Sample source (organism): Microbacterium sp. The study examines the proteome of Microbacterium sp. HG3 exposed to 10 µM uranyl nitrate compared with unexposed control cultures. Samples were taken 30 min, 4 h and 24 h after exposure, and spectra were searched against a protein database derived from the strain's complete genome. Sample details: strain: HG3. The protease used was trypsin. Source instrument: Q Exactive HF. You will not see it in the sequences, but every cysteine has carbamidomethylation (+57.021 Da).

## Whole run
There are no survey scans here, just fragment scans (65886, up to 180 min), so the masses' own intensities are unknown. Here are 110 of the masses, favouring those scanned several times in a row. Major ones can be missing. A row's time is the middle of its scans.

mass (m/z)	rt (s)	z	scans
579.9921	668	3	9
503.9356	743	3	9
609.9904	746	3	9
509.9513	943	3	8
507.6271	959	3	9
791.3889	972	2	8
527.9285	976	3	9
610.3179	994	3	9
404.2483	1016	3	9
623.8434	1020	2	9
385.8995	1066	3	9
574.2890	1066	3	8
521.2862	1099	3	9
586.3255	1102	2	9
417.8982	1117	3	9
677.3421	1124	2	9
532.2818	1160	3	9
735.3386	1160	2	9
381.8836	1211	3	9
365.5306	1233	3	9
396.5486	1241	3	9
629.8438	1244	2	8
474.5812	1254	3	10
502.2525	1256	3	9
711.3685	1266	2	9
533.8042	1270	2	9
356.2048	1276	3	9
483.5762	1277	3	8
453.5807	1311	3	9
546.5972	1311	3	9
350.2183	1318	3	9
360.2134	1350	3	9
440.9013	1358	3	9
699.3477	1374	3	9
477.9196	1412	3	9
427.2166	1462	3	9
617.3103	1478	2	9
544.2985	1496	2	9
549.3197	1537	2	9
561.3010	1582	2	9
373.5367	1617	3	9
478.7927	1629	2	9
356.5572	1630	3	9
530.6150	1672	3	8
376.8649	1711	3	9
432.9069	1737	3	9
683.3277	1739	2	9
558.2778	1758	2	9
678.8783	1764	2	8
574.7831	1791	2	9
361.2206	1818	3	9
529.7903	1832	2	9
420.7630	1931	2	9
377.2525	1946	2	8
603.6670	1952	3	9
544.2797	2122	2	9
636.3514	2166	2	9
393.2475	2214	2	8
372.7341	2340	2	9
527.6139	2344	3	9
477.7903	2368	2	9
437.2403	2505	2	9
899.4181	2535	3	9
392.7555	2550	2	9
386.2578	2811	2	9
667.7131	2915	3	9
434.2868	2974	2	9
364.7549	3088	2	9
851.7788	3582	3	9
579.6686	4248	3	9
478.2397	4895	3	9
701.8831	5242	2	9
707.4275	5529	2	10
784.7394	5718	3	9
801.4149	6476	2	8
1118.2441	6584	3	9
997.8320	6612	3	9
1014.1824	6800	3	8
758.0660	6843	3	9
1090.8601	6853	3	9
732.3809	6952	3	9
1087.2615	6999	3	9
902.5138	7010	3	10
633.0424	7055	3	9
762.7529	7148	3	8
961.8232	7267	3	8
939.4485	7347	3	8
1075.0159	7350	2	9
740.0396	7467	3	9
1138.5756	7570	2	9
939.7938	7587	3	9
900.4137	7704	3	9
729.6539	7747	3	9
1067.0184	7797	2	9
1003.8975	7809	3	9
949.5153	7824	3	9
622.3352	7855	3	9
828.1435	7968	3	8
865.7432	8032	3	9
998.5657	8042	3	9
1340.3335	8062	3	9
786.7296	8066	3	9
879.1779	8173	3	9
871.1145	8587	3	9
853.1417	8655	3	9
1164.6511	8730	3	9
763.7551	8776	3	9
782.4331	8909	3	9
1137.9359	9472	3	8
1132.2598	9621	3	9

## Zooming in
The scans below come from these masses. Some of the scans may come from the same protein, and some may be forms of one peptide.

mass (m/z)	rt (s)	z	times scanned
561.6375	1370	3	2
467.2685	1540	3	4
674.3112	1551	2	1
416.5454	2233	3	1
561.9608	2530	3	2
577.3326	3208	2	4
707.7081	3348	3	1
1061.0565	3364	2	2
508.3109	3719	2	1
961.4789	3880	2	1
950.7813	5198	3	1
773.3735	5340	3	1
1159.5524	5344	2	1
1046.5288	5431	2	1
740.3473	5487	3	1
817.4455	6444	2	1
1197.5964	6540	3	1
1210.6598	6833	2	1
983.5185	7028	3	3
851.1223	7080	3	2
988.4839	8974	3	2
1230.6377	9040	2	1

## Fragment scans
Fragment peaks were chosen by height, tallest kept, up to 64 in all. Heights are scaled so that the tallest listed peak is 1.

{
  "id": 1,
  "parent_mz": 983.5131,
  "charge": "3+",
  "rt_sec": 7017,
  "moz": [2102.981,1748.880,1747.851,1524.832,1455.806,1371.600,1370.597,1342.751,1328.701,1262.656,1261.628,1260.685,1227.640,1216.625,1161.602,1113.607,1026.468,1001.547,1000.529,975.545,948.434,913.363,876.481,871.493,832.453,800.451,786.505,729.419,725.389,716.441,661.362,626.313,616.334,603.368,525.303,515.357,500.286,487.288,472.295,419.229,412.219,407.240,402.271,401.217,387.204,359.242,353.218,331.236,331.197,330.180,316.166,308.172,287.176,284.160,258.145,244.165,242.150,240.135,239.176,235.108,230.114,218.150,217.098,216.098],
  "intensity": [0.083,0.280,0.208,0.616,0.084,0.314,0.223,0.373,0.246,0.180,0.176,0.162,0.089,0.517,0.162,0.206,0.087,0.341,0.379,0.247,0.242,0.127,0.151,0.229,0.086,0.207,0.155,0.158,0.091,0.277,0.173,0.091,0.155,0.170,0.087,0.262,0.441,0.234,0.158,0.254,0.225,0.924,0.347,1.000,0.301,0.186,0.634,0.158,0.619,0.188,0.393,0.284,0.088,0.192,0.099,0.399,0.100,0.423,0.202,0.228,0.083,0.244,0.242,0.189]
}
Fragment matches:
y2: 218.150
y3: 331.236
y4: 402.271
y5: 515.357
y8: 786.505
b4: 419.229
b4-H2O: 401.217
b5-H2O: 500.286
First choice: ALFSVPEGDGWRDISAADFQTAVIALAK
ID confidence: weak

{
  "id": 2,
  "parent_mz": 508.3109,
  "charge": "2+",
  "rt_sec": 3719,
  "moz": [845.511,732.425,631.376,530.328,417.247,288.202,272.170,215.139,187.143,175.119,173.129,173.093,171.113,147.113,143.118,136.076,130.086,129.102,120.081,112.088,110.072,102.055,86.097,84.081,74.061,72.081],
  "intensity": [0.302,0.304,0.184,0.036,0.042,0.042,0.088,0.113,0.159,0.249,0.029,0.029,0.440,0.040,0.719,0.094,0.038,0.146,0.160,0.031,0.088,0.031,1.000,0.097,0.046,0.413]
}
Fragment matches:
y1: 175.119
y3: 417.247
y4: 530.328
y5: 631.376
y6: 732.425
y7: 845.511
b2: 171.113
a2: 143.118
int. LT-CO: 187.143
int. LT: 215.139
immonium V: 72.081
immonium T: 74.061
immonium L/I: 86.097
immonium E: 102.055
immonium R-NH3: 112.088
First choice: AVLTTLLER
ID confidence: very strong

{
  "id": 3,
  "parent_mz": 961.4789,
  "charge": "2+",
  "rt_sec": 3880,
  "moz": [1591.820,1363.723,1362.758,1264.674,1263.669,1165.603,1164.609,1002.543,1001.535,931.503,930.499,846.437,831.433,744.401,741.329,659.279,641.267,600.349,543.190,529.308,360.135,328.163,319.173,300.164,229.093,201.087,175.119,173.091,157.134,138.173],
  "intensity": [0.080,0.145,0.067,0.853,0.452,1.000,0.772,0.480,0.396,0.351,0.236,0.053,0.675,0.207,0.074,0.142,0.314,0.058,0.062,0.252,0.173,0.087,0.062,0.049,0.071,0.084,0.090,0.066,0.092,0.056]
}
Fragment matches:
y1: 175.119
y3: 319.173
y5: 529.308
y6: 600.349
y8: 744.401
y9: 831.433
y10: 930.499
y11: 1001.535
y12: 1164.609
y13: 1263.669
b2: 201.087
b7: 659.279
b6-NH3: 543.190
b7-H2O: 641.267
b8-NH3: 741.329
a2: 173.091
int. GGN: 229.093
int. GGNV: 328.163
int. MGGN: 360.135
y11 isotope: 1002.543
y12 isotope: 1165.603
First choice: EAMGGNVVYAVSGSAPLGSR
ID confidence: very strong

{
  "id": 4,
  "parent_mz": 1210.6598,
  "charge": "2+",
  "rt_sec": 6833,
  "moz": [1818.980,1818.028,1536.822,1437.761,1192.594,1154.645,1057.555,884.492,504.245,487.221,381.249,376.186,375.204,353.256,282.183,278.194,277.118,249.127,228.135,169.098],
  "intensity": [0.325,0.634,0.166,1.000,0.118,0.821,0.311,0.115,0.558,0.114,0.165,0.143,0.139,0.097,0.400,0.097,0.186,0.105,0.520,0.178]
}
Fragment matches:
y11: 1154.645
y14: 1437.761
y15: 1536.822
y18: 1818.028
b2: 228.135
b3: 375.204
b4: 504.245
b8: 884.492
b4-NH3: 487.221
int. PA: 169.098
int. FE: 277.118
int. PAI: 282.183
int. FEV: 376.186
int. VPAI: 381.249
First choice: VQFEVPAIVPADPDANVADLLVK
ID confidence: strong

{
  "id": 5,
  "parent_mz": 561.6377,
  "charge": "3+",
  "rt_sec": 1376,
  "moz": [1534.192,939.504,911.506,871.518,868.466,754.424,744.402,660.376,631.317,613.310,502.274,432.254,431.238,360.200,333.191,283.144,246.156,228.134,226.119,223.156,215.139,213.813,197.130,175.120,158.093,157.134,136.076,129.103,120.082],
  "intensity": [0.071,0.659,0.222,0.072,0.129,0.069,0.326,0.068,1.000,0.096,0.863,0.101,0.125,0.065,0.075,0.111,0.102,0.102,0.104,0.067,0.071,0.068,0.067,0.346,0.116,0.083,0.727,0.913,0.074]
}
Fragment matches:
y1: 175.120
y2: 246.156
y3: 360.200
y4: 431.238
y5: 502.274
y6: 631.317
y7: 744.402
b3: 228.134
b7: 754.424
b8: 868.466
b9: 939.504
y1-NH3: 158.093
y6-H2O: 613.310
a9: 911.506
First choice: GAVLRQENALEAANAR
ID confidence: very strong

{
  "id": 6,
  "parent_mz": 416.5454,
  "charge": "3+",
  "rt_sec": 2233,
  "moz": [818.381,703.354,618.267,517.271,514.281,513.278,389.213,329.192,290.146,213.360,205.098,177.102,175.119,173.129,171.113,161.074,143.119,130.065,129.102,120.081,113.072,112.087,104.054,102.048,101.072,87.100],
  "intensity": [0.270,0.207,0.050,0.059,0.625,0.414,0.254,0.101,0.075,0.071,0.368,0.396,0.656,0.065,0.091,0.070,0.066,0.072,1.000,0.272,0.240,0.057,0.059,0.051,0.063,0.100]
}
Fragment matches:
y1: 175.119
y2: 290.146
y3: 389.213
y4: 517.271
y5: 703.354
y6: 818.381
b2: 171.113
a2: 143.119
immonium Q: 101.072
immonium M: 104.054
immonium R-NH3: 112.087
First choice: LGMKDWQVDR
ID confidence: very strong

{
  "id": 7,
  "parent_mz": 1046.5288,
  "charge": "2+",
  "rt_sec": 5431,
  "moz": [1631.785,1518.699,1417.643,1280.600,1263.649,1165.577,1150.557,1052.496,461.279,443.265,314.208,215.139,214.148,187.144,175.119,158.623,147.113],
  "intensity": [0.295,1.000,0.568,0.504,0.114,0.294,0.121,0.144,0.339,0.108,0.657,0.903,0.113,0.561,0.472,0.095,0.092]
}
Fragment matches:
y1: 175.119
y9: 1052.496
y10: 1165.577
y11: 1280.600
y12: 1417.643
y13: 1518.699
y14: 1631.785
b2: 215.139
b3: 314.208
b4: 461.279
b4-H2O: 443.265
a2: 187.144
First choice: TIVFITHDLNEAMFLGDR
ID confidence: very strong

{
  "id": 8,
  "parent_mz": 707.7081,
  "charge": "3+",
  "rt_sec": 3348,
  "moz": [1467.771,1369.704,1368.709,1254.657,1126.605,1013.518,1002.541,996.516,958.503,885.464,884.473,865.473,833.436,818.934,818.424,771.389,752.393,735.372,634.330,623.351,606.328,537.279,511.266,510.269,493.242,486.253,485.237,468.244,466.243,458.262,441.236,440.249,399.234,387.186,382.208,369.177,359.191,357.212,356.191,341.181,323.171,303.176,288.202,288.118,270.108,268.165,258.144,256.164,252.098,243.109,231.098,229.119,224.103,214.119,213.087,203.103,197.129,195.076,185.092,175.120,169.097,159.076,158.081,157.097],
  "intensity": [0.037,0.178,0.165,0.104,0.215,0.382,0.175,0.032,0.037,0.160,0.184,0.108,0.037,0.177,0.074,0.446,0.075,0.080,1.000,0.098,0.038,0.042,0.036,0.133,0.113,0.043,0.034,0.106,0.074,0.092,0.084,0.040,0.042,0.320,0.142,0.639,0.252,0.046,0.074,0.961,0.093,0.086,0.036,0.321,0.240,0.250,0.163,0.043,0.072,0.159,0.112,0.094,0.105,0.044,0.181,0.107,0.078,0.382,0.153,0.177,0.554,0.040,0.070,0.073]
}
Fragment matches:
y1: 175.120
y2: 303.176
y3: 466.243
y4: 537.279
y5: 634.330
y6: 771.389
y7: 884.473
y8: 1013.518
y9: 1126.605
y10: 1254.657
y11: 1368.709
y12: 1467.771
y14++: 818.424
b2: 231.098
b3: 288.118
b4: 387.186
b5: 486.253
b2-H2O: 213.087
b3-H2O: 270.108
b4-H2O: 369.177
b5-H2O: 468.244
a2: 203.103
a4: 359.191
a5: 458.262
int. GV: 157.097
int. TG: 159.076
int. PA: 169.097
int. VP: 197.129
int. VN: 214.119
int. NQ: 243.109
int. GVV: 256.164
int. TGV: 258.144
int. VPA: 268.165
int. NQI: 356.191
int. TGVV: 357.212
int. PAVN: 382.208
int. NQIE: 485.237
int. PAVNQ: 510.269
int. PAVNQI: 623.351
y11 isotope: 1369.704
First choice: ETGVVPAVNQIELHPAYQR
ID confidence: very strong

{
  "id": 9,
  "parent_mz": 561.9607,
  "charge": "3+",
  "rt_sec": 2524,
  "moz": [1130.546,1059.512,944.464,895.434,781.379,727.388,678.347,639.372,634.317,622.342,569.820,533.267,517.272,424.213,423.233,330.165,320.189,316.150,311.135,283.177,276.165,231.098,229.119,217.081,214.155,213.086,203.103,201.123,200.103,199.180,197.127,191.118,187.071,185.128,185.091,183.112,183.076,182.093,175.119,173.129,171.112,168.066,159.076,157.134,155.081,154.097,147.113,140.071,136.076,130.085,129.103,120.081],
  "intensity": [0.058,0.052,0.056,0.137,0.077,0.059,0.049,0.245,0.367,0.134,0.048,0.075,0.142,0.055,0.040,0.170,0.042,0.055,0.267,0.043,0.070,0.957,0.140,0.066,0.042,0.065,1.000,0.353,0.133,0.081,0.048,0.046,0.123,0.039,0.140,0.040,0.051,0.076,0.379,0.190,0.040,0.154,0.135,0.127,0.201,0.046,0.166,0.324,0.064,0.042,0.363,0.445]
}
Fragment matches:
y1: 175.119
y5: 639.372
y5++: 320.189
y10++: 569.820
y13++: 727.388
b2: 231.098
b3: 330.165
y5-NH3: 622.342
y8-NH3: 895.434
b2-H2O: 213.086
a2: 203.103
int. VTD: 316.150
First choice: TEVTDLISGEPPNRR
ID confidence: strong

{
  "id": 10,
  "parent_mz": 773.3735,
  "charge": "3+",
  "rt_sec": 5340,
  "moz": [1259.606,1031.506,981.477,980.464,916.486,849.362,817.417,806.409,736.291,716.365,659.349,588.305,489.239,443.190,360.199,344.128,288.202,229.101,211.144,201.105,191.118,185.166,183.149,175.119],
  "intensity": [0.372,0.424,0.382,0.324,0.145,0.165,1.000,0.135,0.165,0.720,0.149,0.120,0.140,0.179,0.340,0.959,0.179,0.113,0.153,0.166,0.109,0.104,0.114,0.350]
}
Fragment matches:
y1: 175.119
y3: 360.199
y4: 489.239
y5: 588.305
y6: 659.349
y7: 716.365
y8: 817.417
y9: 916.486
y10: 1031.506
y12: 1259.606
b7: 849.362
int. LP-CO: 183.149
int. PM-CO: 201.105
int. LP: 211.144
int. PM: 229.101
int. PMD: 344.128
First choice: VYENDDLPLPMDVTGAVEGQR
ID confidence: very strong

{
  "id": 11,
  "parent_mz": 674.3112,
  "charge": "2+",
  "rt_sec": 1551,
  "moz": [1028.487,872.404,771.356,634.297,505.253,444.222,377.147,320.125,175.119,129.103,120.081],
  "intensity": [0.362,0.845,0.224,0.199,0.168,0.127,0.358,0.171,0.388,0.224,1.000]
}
Fragment matches:
y1: 175.119
y5: 505.253
y6: 634.297
y7: 771.356
y8: 872.404
y10: 1028.487
b3: 320.125
b4: 377.147
immonium F: 120.081
First choice: DGFGVTHEAAGMR
ID confidence: very strong

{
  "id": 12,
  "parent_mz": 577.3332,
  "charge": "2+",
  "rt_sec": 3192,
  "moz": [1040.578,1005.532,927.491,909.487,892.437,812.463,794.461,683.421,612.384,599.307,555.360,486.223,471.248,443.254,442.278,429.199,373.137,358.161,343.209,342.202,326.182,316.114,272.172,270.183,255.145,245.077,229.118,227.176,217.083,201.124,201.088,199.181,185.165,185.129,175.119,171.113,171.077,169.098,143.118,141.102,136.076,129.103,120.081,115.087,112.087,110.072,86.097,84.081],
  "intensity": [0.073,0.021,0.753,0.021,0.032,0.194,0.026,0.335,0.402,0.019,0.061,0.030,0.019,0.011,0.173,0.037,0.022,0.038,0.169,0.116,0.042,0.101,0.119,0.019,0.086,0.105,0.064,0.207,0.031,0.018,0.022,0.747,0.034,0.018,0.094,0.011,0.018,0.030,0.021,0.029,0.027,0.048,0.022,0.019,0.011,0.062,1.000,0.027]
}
Fragment matches:
y1: 175.119
y2: 272.172
y3: 343.209
y4: 442.278
y5: 555.360
y6: 612.384
y7: 683.421
y8: 812.463
y9: 927.491
y10: 1040.578
b2: 227.176
b3: 342.202
b4: 471.248
b6: 599.307
y2-NH3: 255.145
y3-NH3: 326.182
y8-H2O: 794.461
y9-H2O: 909.487
a2: 199.181
a4: 443.254
int. AP-CO: 141.102
int. GL-CO: 143.118
int. AP: 169.098
int. GL: 171.113
int. EA: 201.088
int. LD-CO: 201.124
int. DE-CO: 217.083
int. LD: 229.118
int. DE: 245.077
int. GLV: 270.183
int. DEA: 316.114
int. LDE: 358.161
int. DEAG: 373.137
int. LDEA: 429.199
immonium L/I: 86.097
immonium R-NH3: 112.087
First choice: LLDEAGLVAPR
ID confidence: very strong

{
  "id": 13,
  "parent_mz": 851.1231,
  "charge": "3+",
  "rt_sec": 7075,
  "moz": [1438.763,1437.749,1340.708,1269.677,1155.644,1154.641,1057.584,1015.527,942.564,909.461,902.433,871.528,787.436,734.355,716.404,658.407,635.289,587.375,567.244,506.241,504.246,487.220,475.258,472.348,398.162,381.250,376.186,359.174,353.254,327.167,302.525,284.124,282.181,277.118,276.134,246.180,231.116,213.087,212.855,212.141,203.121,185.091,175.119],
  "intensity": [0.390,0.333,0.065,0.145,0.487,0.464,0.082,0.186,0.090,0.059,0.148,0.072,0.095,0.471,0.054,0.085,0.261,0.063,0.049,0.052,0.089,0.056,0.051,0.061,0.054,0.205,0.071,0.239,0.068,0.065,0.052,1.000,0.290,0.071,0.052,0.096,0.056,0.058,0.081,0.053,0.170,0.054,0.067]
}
Against scan 4, this peptide measures about 131.04 Da heavier. Shared peaks include scan 4's y11 and y14. Shifted by that mass: scan 4's b2 to 359.174 (b3 here), b3 to 506.241 (b4 here), b4 to 635.289 (b5 here), b8 to 1015.527 (b9 here).
Fragment matches:
y2: 246.180
y4: 472.348
y5: 587.375
y6: 658.407
y8: 871.528
y9: 942.564
y10: 1057.584
y11: 1154.641
y12: 1269.677
y13: 1340.708
y14: 1437.749
b2: 231.116
b3: 359.174
b4: 506.241
b5: 635.289
b6: 734.355
b8: 902.433
b9: 1015.527
a2: 203.121
int. DP-CO: 185.091
int. DP: 213.087
int. QF: 276.134
int. FE: 277.118
int. PAI: 282.181
int. PAD: 284.124
int. FEV: 376.186
int. VPAI: 381.250
int. VQFE: 504.246
int. PADPDA: 567.244
y11 isotope: 1155.644
y14 isotope: 1438.763
First choice: MVQFEVPAIVPADPDANVADLLVK
ID confidence: very strong

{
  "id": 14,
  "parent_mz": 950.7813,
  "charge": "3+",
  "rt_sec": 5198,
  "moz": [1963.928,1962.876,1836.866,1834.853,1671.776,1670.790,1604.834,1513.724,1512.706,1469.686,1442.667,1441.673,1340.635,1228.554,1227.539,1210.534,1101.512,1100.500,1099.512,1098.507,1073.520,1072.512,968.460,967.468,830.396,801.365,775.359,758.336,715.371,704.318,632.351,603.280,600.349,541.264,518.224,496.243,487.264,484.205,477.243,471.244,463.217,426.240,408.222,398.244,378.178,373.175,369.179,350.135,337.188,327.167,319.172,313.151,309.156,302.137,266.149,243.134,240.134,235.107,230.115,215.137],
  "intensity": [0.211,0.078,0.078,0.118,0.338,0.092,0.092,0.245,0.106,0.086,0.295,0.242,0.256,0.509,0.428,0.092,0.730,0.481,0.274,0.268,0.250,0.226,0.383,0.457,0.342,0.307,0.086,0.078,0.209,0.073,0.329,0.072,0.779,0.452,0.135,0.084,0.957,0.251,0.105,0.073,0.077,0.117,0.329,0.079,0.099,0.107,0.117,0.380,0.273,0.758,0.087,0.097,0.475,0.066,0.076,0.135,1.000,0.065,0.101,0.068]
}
Fragment matches:
y3: 319.172
y5: 487.264
y6: 600.349
y7: 715.371
y8: 830.396
y9: 967.468
y10: 1098.507
y11: 1227.539
y12: 1340.635
y13: 1441.673
y14: 1512.706
y16: 1670.790
y18: 1962.876
b3: 240.134
b4: 327.167
b5: 426.240
b6: 541.264
b7: 704.318
b8: 775.359
y11-NH3: 1210.534
b4-H2O: 309.156
b5-H2O: 408.222
int. AAS: 230.115
int. YA: 235.107
int. LE: 243.134
int. SVD: 302.137
int. PAGS: 313.151
int. DYA: 350.135
int. ASVD: 373.175
int. DYAL: 463.217
y10 isotope: 1099.512
y13 isotope: 1442.667
First choice: PAASVDYALEYGTATIEMHDDLPAGSR
ID confidence: very strong

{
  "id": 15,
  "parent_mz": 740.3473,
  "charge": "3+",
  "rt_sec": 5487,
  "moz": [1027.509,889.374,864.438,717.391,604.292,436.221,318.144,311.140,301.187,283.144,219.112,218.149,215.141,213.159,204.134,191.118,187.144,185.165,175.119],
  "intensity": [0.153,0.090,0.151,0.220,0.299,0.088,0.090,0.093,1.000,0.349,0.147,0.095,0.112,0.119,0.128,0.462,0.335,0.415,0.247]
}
Fragment matches:
y2: 204.134
y3: 301.187
y6: 604.292
y8: 864.438
y9: 1027.509
b3: 318.144
b10: 889.374
int. YF-CO: 283.144
int. YF: 311.140
First choice: GPYAADGAEGFGVYFIDSTPGK
ID confidence: strong

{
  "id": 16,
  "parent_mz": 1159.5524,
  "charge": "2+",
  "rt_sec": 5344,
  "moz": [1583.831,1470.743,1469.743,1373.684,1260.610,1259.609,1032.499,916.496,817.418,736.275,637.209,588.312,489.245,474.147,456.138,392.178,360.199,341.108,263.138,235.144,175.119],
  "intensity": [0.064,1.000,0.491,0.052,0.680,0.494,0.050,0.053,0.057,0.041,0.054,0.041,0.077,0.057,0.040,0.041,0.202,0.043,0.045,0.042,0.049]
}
The same neutral mass as scan 10, at another charge and at about the same time. Recurring here: scan 10's y1, y3, y4, y5, y8, y9 and y12.
Fragment matches:
y1: 175.119
y3: 360.199
y4: 489.245
y5: 588.312
y8: 817.418
y9: 916.496
y12: 1259.609
y14: 1469.743
b2: 263.138
b3: 392.178
b6: 736.275
a2: 235.144
int. ENDD: 474.147
y12 isotope: 1260.610
First choice: VYENDDLPLPMDVTGAVEGQR
ID confidence: very strong

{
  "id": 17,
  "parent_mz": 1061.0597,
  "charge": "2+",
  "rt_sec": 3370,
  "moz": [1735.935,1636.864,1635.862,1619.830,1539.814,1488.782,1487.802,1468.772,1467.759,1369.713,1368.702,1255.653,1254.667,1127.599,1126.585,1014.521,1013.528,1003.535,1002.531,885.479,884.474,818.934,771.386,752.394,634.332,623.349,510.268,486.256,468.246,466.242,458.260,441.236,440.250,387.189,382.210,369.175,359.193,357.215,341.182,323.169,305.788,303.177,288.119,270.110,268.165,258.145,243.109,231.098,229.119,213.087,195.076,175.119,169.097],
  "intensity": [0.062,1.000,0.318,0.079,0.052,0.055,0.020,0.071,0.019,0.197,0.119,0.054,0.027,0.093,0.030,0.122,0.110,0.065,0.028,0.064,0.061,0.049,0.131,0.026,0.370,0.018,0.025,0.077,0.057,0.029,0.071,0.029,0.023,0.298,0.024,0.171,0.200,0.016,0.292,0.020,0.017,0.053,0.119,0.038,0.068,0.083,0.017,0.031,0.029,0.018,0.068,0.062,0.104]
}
The same neutral mass as scan 8, at another charge and at about the same time. Shared peaks include that scan's y2, y3, y5, y6, y7, y10, y11 and y12.
Fragment matches:
y1: 175.119
y2: 303.177
y3: 466.242
y5: 634.332
y6: 771.386
y7: 884.474
y10: 1254.667
y11: 1368.702
y12: 1467.759
y14: 1635.862
b2: 231.098
b3: 288.119
b4: 387.189
b5: 486.256
b2-H2O: 213.087
b3-H2O: 270.110
b4-H2O: 369.175
b5-H2O: 468.246
a4: 359.193
a5: 458.260
int. PA: 169.097
int. NQ: 243.109
int. TGV: 258.145
int. VPA: 268.165
int. TGVV: 357.215
int. PAVN: 382.210
int. PAVNQ: 510.268
int. PAVNQI: 623.349
y7 isotope: 885.479
y11 isotope: 1369.713
First choice: ETGVVPAVNQIELHPAYQR
ID confidence: very strong

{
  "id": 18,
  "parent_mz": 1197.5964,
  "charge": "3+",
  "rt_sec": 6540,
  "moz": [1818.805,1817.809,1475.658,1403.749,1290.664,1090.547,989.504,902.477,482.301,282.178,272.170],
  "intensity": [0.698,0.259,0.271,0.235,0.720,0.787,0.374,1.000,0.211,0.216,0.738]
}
Fragment matches:
y2: 272.170
y8: 902.477
y9: 989.504
y10: 1090.547
y12: 1290.664
y13: 1403.749
b17: 1817.809
int. PAL: 282.178
b17 isotope: 1818.805
First choice: AEDPALEVSDVRADDYAPGTLLSLTSPSLFGEPR as its M+2 isotope
ID confidence: weak

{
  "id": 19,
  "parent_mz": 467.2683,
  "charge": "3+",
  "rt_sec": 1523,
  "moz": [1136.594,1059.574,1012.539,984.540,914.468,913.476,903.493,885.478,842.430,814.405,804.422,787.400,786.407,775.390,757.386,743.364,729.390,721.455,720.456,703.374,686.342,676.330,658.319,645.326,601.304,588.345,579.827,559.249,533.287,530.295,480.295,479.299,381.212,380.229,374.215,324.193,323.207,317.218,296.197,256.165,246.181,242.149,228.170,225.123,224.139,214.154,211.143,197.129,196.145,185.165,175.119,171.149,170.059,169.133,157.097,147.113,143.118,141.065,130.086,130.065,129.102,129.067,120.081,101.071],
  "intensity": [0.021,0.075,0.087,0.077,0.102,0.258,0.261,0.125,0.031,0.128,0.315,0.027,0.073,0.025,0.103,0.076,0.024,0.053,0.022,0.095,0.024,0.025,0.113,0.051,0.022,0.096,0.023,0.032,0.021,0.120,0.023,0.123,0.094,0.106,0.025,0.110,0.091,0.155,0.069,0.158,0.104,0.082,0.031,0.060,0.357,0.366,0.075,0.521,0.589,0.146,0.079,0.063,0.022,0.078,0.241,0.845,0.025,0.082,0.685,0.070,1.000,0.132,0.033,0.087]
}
Fragment matches:
y1: 147.113
y2: 246.181
y3: 317.218
y5: 588.345
y6: 703.374
y7: 804.422
y8: 903.493
y10: 1059.574
y10++: 530.295
y11++: 579.827
b2: 242.149
y1-H2O: 129.102
y1-NH3: 130.086
y2-H2O: 228.170
y6-NH3: 686.342
y7-H2O: 786.407
y7-NH3: 787.400
y8-H2O: 885.478
y9-H2O: 984.540
b2-H2O: 224.139
b2-NH3: 225.123
b3-H2O: 323.207
b3-NH3: 324.193
b4-H2O: 380.229
b4-NH3: 381.212
b5-H2O: 479.299
b10-H2O++: 533.287
b11-H2O: 1136.594
a1: 101.071
a2: 214.154
int. VG: 157.097
int. VGV: 256.165
First choice: QLVGVVTDRDAVK
ID confidence: very strong

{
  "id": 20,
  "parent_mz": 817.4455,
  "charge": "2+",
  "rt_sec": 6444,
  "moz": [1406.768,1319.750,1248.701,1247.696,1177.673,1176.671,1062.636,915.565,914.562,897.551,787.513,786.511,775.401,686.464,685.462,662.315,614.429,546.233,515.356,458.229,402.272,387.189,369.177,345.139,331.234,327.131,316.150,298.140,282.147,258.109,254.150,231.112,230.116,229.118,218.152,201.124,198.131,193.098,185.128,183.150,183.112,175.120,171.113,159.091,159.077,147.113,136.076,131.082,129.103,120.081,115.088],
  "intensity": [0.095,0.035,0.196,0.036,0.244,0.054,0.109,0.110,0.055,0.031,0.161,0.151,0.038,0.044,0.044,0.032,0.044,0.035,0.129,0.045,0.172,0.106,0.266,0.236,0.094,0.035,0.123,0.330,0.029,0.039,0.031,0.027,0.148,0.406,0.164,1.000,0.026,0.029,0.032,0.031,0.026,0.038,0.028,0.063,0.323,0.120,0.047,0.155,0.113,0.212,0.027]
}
Fragment matches:
y1: 147.113
y2: 218.152
y3: 331.234
y4: 402.272
y5: 515.356
y6: 614.429
y7: 685.462
y8: 786.511
y9: 914.562
y11: 1176.671
y12: 1247.696
b2: 229.118
b3: 316.150
b4: 387.189
b5: 458.229
y1-H2O: 129.103
y9-NH3: 897.551
b3-H2O: 298.140
b4-H2O: 369.177
a2: 201.124
int. SA-CO: 131.082
int. SA: 159.077
int. AV: 171.113
int. IA: 185.128
int. QT: 230.116
int. AAD: 258.109
int. SAAD: 345.139
immonium F: 120.081
First choice: DISAADFQTAVIALAK
ID confidence: very strong

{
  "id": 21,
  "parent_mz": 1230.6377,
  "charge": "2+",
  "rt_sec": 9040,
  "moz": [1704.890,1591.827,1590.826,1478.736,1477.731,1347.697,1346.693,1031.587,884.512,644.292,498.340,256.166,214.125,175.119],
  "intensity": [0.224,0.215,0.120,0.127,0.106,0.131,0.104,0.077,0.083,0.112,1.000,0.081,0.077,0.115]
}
Fragment matches:
y1: 175.119
y4: 498.340
y8: 884.512
y9: 1031.587
y12: 1346.693
y13: 1477.731
y14: 1590.826
b3: 256.166
b7: 644.292
y12 isotope: 1347.697
y13 isotope: 1478.736
y14 isotope: 1591.827
First choice: ALAADSDILLMDEAFSALDPLIR
ID confidence: strong

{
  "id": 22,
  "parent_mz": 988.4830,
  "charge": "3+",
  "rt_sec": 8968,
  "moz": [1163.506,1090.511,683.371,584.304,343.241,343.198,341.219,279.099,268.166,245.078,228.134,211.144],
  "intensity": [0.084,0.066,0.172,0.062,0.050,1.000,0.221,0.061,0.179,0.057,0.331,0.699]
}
Fragment matches:
y4: 343.198
b2: 228.134
b3: 341.219
b10: 1163.506
int. PI: 211.144
int. DE: 245.078
int. PVA: 268.166
int. YD: 279.099
int. PVATTN: 584.304
First choice: NIIMNDFADEIAAIYDEPVATTNVPIGG
ID confidence: weak

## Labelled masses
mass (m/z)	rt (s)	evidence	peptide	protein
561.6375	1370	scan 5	GAVLRQENALEAANAR	-
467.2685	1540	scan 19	QLVGVVTDRDAVK	Betaine/proline/choline family ABC transporter ATP-binding protein (A0ACD4B6F9)
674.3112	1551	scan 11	DGFGVTHEAAGMR	Helix-turn-helix domain-containing protein (A0ACD4B2Q4)
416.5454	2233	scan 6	LGMKDWQVDR	DNA polymerase III subunit delta (A0ACD4BAQ8)
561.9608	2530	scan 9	TEVTDLISGEPPNRR	Helix-turn-helix domain-containing protein (A0ACD4B2Q4)
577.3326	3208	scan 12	LLDEAGLVAPR	-
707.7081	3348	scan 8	ETGVVPAVNQIELHPAYQR	-
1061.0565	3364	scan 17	ETGVVPAVNQIELHPAYQR	-
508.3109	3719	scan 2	AVLTTLLER	-
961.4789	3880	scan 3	EAMGGNVVYAVSGSAPLGSR	Acyl-CoA synthetase (A0AAJ5VDP3)
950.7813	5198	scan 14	PAASVDYALEYGTATIEMHDDLPAGSR	apt
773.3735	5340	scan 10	VYENDDLPLPMDVTGAVEGQR	Helix-turn-helix domain-containing protein (A0ACD4B2Q4)
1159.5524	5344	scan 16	VYENDDLPLPMDVTGAVEGQR	Helix-turn-helix domain-containing protein (A0ACD4B2Q4)
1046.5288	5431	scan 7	TIVFITHDLNEAMFLGDR	Betaine/proline/choline family ABC transporter ATP-binding protein (A0ACD4B6F9)
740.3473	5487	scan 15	GPYAADGAEGFGVYFIDSTPGK	-
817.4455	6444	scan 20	DISAADFQTAVIALAK	Acyl-CoA synthetase (A0AAJ5VDP3)
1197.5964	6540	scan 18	AEDPALEVSDVRADDYAPGTLLSLTSPSLFGEPR as its M+2 isotope (uncertain)	DNA polymerase III subunit delta (A0ACD4BAQ8), if the peptide is right
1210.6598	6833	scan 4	VQFEVPAIVPADPDANVADLLVK	Acyl-CoA synthetase (A0AAJ5VDP3)
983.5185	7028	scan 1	ALFSVPEGDGWRDISAADFQTAVIALAK (uncertain)	Acyl-CoA synthetase (A0AAJ5VDP3), if the peptide is right
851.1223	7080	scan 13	MVQFEVPAIVPADPDANVADLLVK	Acyl-CoA synthetase (A0AAJ5VDP3)
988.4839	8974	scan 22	NIIMNDFADEIAAIYDEPVATTNVPIGG (uncertain)	Acyl-CoA synthetase (A0AAJ5VDP3), if the peptide is right
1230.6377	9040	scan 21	ALAADSDILLMDEAFSALDPLIR	Betaine/proline/choline family ABC transporter ATP-binding protein (A0ACD4B6F9)

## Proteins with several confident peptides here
- Scans 3, 4, 13 and 20: 4 peptides of Acyl-CoA synthetase (PWF71_06360, A0AAJ5VDP3, Microbacterium maritypicum). These scans cover residues 1-24, 45-60 and 339-358 of its 610 residues. Scans 1 and 22 may belong here too.
- Scans 7, 19 and 21: 3 peptides of Betaine/proline/choline family ABC transporter ATP-binding protein (NMQ05_00690, A0ACD4B6F9, Microbacterium maritypicum). These scans cover residues 177-199, 216-233 and 315-327 of its 433 residues.
- Scans 9, 10, 11 and 16: 3 peptides of Helix-turn-helix domain-containing protein (NMQ05_12465, A0ACD4B2Q4, Microbacterium maritypicum). These scans cover residues 64-78, 291-303 and 330-350 of its 480 residues.